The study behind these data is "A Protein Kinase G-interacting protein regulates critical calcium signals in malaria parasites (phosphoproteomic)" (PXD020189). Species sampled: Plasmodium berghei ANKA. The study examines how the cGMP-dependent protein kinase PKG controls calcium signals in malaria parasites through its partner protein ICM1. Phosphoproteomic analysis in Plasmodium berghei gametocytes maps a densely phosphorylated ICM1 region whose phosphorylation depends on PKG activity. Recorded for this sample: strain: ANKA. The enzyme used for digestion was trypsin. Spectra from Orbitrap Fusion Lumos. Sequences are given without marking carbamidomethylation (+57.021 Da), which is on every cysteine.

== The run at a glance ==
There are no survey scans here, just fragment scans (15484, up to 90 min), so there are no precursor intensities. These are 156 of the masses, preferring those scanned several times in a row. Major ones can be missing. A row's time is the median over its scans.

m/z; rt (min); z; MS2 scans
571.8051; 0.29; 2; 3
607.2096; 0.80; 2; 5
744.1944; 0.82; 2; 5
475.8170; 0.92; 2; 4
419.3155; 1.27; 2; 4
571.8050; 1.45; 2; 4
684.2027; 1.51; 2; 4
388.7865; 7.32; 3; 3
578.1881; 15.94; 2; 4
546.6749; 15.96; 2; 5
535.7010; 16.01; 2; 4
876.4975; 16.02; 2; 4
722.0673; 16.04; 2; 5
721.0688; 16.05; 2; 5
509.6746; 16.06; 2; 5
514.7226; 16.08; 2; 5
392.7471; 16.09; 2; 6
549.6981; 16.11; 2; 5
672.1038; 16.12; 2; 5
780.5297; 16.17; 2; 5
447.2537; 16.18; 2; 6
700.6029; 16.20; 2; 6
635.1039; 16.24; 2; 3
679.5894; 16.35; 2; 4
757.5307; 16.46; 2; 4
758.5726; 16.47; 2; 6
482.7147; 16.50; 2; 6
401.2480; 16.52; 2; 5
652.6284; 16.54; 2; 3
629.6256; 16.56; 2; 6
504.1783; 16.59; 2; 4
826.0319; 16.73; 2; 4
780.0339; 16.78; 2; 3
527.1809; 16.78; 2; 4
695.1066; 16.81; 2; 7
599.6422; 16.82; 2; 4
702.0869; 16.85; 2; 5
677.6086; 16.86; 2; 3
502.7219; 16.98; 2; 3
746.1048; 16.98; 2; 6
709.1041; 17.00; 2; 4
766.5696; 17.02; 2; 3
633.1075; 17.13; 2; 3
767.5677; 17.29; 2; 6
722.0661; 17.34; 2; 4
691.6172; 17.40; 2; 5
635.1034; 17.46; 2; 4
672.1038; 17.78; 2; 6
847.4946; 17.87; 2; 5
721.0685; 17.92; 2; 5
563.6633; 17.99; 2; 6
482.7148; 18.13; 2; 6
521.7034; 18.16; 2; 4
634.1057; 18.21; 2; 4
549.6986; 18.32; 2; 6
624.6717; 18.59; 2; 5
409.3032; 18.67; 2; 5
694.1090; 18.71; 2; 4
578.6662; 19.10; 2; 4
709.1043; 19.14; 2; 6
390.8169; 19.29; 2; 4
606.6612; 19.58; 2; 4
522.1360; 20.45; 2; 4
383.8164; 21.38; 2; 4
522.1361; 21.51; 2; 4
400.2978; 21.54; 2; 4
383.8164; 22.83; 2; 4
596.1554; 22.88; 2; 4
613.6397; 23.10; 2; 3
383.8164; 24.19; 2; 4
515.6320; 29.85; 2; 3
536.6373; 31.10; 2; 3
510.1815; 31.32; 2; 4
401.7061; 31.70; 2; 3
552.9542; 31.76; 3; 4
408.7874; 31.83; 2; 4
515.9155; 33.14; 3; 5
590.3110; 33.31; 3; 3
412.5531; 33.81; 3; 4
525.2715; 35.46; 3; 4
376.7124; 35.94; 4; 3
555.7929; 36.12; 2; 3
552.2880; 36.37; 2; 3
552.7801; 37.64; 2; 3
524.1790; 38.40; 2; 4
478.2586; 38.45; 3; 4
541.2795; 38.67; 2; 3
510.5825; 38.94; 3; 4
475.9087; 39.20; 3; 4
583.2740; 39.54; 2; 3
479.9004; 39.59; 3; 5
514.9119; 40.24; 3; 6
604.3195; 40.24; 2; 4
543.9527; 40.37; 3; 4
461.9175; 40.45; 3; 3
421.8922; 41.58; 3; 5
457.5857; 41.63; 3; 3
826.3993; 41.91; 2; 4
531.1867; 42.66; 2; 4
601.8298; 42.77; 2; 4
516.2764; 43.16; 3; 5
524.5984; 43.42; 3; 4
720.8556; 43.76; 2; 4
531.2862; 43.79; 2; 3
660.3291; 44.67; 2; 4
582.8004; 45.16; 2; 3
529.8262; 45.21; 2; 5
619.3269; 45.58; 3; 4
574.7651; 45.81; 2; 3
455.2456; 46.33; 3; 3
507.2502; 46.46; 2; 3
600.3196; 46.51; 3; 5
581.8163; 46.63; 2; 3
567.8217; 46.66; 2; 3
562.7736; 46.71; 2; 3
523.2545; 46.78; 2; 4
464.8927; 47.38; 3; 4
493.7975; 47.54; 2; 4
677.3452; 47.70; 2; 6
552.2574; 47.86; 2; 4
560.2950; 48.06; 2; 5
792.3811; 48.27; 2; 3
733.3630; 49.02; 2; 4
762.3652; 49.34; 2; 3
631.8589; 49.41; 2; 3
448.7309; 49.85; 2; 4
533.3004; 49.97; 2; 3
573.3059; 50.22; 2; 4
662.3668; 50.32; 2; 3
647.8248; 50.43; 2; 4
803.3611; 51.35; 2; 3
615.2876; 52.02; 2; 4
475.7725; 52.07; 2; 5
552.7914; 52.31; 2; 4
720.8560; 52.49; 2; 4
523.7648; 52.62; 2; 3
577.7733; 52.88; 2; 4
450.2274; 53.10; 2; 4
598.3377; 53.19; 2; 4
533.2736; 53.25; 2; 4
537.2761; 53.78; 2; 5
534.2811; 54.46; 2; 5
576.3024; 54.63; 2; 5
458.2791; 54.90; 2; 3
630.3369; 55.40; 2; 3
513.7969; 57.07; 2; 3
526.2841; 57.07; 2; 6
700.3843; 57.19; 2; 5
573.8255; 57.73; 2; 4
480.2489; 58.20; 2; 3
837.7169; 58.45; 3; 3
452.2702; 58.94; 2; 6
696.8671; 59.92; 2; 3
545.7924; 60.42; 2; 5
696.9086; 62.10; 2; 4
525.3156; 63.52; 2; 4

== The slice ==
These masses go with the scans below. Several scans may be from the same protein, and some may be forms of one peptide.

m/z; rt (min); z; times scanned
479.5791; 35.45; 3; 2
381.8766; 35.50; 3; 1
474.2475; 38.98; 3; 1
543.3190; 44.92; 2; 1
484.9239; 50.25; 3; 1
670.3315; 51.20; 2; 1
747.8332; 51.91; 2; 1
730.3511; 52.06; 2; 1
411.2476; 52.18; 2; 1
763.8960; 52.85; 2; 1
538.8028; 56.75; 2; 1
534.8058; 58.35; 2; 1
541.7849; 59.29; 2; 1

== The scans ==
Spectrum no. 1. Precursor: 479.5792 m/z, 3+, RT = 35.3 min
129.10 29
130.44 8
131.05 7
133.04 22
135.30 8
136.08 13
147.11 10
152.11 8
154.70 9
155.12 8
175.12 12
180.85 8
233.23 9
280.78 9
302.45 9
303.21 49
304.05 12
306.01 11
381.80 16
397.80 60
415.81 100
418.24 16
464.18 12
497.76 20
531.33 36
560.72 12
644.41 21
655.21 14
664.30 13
Leading candidate: M(ox)KEDICIIDKR (secure)
Explained peaks:
175.12: y1
303.21: y2
152.11: y2²⁺
418.24: y3
531.33: y4
644.41: y5
133.04: imm C(cam)

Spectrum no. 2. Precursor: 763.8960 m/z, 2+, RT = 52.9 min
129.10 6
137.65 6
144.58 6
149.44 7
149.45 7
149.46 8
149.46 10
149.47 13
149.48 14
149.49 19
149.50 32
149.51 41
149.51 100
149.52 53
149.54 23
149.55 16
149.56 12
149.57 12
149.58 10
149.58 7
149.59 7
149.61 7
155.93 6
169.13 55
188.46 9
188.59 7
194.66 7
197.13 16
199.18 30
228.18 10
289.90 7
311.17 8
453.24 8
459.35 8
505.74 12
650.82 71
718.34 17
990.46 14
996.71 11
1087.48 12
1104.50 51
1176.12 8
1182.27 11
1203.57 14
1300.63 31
Leading candidate: LIPVNNSAYSFSSK (probable)
Explained peaks:
718.34: y6
990.46: y9
1104.50: y10
1203.57: y11
1300.63: y12
650.82: y12²⁺
129.10: y1-H2O
1087.48: y10-NH3
199.18: a2
311.17: internal-PVN

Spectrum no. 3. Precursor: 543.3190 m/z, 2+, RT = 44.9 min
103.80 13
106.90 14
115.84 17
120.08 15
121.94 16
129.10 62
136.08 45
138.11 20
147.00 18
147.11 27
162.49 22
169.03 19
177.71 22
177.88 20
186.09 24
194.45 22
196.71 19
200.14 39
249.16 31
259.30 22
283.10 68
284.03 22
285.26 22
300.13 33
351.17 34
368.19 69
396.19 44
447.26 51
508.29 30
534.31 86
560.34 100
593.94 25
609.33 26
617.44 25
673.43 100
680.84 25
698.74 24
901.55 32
Leading candidate: QGNIIISNVK (secure)
Explained peaks:
147.11: y1
447.26: y4
560.34: y5
673.43: y6
186.09: b2
300.13: b3
129.10: y1-H2O
283.10: b3-NH3
396.19: b4-NH3
508.29: b5-H2O
534.31: prec-H2O²⁺

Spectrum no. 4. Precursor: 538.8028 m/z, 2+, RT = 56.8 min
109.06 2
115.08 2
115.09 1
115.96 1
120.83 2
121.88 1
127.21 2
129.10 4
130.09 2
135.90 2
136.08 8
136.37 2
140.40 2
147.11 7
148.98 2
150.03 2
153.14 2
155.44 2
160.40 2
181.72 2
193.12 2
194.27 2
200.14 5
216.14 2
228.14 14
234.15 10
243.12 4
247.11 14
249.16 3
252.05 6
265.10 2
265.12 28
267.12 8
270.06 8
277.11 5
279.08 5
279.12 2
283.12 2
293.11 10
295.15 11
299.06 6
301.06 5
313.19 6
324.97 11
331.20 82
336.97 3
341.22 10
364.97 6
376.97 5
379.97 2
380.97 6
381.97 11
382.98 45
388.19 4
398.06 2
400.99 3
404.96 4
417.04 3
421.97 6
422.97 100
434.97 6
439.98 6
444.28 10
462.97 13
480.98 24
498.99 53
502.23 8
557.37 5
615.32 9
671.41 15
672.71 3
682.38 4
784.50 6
Leading candidate: EYINLIPSK (secure)
Explained peaks:
147.11: y1
234.15: y2
331.20: y3
444.28: y4
557.37: y5
671.41: y6
784.50: y7
293.11: b2
129.10: y1-H2O
130.09: y1-NH3
216.14: y2-H2O
313.19: y3-H2O
388.19: b3-H2O
502.23: b4-H2O
615.32: b5-H2O
265.12: a2
341.22: internal-INL
136.08: imm Y

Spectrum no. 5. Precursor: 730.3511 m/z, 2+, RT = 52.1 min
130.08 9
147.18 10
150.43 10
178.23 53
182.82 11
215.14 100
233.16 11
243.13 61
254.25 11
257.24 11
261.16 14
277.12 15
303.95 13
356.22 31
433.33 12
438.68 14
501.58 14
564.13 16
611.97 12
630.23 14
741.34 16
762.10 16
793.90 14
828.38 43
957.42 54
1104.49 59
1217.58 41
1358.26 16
Leading candidate: EILFESDQTYSK (probable)
Explained peaks:
741.34: y6
828.38: y7
957.42: y8
1104.49: y9
1217.58: y10
243.13: b2
356.22: b3
215.14: a2
233.16: internal-LF-CO
261.16: internal-LF
277.12: internal-FE

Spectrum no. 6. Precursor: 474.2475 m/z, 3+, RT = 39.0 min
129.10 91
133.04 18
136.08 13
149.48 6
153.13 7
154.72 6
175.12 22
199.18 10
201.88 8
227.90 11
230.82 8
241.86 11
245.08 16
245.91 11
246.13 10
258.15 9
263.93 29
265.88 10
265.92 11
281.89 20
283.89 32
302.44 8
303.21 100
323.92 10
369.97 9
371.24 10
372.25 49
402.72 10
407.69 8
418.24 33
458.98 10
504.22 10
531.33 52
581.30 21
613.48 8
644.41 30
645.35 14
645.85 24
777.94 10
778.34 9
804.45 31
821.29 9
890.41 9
Relative to scan 1, the neutral mass is about 16.00 Da lighter. Shared peaks include scan 1's y1, y2, y3, y4 and y5.
Leading candidate: MKEDICIIDKR (secure)
Explained peaks:
175.12: y1
303.21: y2
418.24: y3
531.33: y4
644.41: y5
804.45: y6
402.72: y6²⁺
581.30: y9²⁺
645.35: y10²⁺
504.22: b4
890.41: b7
133.04: imm C(cam)

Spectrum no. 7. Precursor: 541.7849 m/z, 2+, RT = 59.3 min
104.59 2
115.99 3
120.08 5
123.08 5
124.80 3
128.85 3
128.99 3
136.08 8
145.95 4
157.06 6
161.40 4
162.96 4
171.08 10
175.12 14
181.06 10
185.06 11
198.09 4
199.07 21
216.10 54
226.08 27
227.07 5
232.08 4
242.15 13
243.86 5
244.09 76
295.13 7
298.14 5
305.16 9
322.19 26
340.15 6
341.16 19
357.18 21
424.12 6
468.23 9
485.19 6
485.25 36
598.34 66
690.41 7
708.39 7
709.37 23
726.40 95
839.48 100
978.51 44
Leading candidate: NELQLYFR (secure)
Explained peaks:
175.12: y1
322.19: y2
485.25: y3
598.34: y4
726.40: y5
839.48: y6
244.09: b2
357.18: b3
305.16: y2-NH3
468.23: y3-NH3
709.37: y5-NH3
226.08: b2-H2O
227.07: b2-NH3
340.15: b3-NH3
216.10: a2
242.15: internal-LQ
120.08: imm F
136.08: imm Y

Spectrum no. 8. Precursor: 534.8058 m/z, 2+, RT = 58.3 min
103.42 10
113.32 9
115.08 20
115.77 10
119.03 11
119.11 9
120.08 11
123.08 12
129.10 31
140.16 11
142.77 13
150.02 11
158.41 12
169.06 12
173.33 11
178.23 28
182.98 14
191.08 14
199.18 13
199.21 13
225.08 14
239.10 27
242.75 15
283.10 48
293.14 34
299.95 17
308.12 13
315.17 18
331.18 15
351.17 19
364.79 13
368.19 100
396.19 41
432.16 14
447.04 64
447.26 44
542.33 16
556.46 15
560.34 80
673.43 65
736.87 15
Against scan 3, this peptide measures about 17.03 Da lighter. Recurring here: scan 3's y4, y5 and y6. Moved by the same mass: scan 3's b2 to 169.06, b3 to 283.10.
Leading candidate: (pyro)-QGNIIISNVK (secure)
Explained peaks:
447.26: y4
560.34: y5
673.43: y6
169.06: b2
283.10: b3
396.19: b4
129.10: y1-H2O
542.33: y5-H2O
368.19: a4
315.17: internal-ISN

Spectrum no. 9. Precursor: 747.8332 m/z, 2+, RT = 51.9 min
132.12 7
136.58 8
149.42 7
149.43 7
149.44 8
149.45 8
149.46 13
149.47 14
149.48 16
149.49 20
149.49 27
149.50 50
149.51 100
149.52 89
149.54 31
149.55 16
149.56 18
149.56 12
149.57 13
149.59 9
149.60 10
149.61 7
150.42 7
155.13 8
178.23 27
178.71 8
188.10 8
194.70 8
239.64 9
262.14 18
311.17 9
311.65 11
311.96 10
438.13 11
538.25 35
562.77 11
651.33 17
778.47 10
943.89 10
Leading candidate: ENNDEEIIFEDK (probable)
Explained peaks:
262.14: y2
538.25: y4
651.33: y5

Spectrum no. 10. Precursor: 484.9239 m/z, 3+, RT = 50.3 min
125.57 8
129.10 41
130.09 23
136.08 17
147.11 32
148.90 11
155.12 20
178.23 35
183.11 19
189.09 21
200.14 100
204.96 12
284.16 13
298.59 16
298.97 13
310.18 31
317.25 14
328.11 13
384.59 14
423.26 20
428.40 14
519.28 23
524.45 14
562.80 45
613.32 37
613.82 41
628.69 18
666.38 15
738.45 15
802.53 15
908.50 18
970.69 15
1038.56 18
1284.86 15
Leading candidate: NLTSEELKDLYK (secure)
Explained peaks:
147.11: y1
310.18: y2
423.26: y3
666.38: y5
908.50: y7
519.28: y8²⁺
562.80: y9²⁺
613.32: y10²⁺
129.10: y1-H2O
130.09: y1-NH3
200.14: a2
189.09: internal-TS
136.08: imm Y
613.82: y10²⁺ isotope

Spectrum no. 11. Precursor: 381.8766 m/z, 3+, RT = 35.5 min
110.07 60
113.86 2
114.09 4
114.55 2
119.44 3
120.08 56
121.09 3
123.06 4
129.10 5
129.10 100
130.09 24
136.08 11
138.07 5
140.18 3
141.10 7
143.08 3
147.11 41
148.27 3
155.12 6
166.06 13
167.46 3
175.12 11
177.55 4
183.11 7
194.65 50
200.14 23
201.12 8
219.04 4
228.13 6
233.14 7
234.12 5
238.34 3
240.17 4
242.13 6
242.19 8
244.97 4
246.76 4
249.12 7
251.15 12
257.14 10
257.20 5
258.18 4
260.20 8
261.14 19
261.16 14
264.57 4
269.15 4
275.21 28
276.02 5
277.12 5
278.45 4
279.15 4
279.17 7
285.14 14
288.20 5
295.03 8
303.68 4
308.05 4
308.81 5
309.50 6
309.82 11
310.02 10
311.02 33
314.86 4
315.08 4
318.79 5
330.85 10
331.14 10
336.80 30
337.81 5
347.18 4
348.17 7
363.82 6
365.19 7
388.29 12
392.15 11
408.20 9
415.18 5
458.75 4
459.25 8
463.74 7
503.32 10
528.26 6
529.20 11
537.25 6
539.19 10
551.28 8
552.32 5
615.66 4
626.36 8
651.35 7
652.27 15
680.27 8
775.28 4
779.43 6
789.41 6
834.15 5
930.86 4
Leading candidate: NIHFEDLKK (secure)
Explained peaks:
147.11: y1
275.21: y2
388.29: y3
194.65: y3²⁺
503.32: y4
779.43: y6
458.75: y7²⁺
228.13: b2
365.19: b3
129.10: y1-H2O
130.09: y1-NH3
257.20: y2-H2O
258.18: y2-NH3
347.18: b3-H2O
348.17: b3-NH3
200.14: a2
392.15: internal-FED
529.20: internal-HFED
110.07: imm H
120.08: imm F

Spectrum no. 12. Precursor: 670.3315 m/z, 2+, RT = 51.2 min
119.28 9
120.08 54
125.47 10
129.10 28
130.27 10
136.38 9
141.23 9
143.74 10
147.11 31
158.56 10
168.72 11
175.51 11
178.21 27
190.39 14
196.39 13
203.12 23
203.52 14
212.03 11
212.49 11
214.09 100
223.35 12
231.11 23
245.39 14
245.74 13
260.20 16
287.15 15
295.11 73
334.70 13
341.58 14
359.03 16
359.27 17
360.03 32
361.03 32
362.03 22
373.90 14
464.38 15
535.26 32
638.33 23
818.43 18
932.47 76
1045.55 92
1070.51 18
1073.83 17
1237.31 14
Leading candidate: FM(ox)INDETNVIK (secure)
Explained peaks:
147.11: y1
260.20: y2
359.27: y3
818.43: y7
932.47: y8
1045.55: y9
295.11: b2
129.10: y1-H2O
231.11: b2-CH4SO
638.33: prec-CH4SO²⁺
120.08: imm F

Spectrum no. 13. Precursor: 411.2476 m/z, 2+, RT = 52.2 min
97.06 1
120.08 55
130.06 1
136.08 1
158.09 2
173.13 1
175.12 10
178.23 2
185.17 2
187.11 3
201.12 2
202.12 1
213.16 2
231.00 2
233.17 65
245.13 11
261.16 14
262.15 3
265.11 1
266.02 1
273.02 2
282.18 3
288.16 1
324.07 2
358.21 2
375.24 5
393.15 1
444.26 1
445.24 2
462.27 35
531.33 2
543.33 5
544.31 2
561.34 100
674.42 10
Leading candidate: FIVSISR (secure)
Explained peaks:
175.12: y1
262.15: y2
375.24: y3
462.27: y4
561.34: y5
674.42: y6
261.16: b2
158.09: y1-NH3
245.13: y2-NH3
358.21: y3-NH3
444.26: y4-H2O
445.24: y4-NH3
543.33: y5-H2O
544.31: y5-NH3
233.17: a2
173.13: internal-SI-CO
185.17: internal-IV-CO
187.11: internal-VS
201.12: internal-SI
213.16: internal-IV
288.16: internal-SIS
120.08: imm F

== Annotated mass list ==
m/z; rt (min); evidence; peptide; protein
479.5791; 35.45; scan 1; M(ox)KEDICIIDKR; Calpain catalytic domain-containing protein (A0A509AX61)
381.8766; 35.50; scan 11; NIHFEDLKK; Calpain catalytic domain-containing protein (A0A509AX61)
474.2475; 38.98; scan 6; MKEDICIIDKR; Calpain catalytic domain-containing protein (A0A509AX61)
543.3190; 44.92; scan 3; QGNIIISNVK; Calpain catalytic domain-containing protein (A0A509AX61)
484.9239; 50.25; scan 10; NLTSEELKDLYK; Calpain catalytic domain-containing protein (A0A509AX61)
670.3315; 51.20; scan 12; FM(ox)INDETNVIK; Calpain catalytic domain-containing protein (A0A509AX61)
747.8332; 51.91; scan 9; ENNDEEIIFEDK; Calpain catalytic domain-containing protein (A0A509AX61)
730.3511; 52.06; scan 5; EILFESDQTYSK; Calpain catalytic domain-containing protein (A0A509AX61)
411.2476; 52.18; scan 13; FIVSISR; Calpain catalytic domain-containing protein (A0A509AX61)
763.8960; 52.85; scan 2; LIPVNNSAYSFSSK; Calpain catalytic domain-containing protein (A0A509AX61)
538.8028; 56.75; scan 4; EYINLIPSK; Calpain catalytic domain-containing protein (A0A509AX61)
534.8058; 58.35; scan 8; (pyro)-QGNIIISNVK; Calpain catalytic domain-containing protein (A0A509AX61)
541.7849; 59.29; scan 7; NELQLYFR; Calpain catalytic domain-containing protein (A0A509AX61)

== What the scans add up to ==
- Scans 1, 2, 3, 4, 5, 6, 7, 8, 9, 10, 11, 12 and 13: 11 peptides of Calpain catalytic domain-containing protein (PBANKA_1335100, A0A509AX61). These scans cover residues 374-384, 456-479, 493-503, 545-556, 893-904, 946-952, 1179-1187, 1414-1422, 1442-1449 and 1781-1792 of its 1899 residues.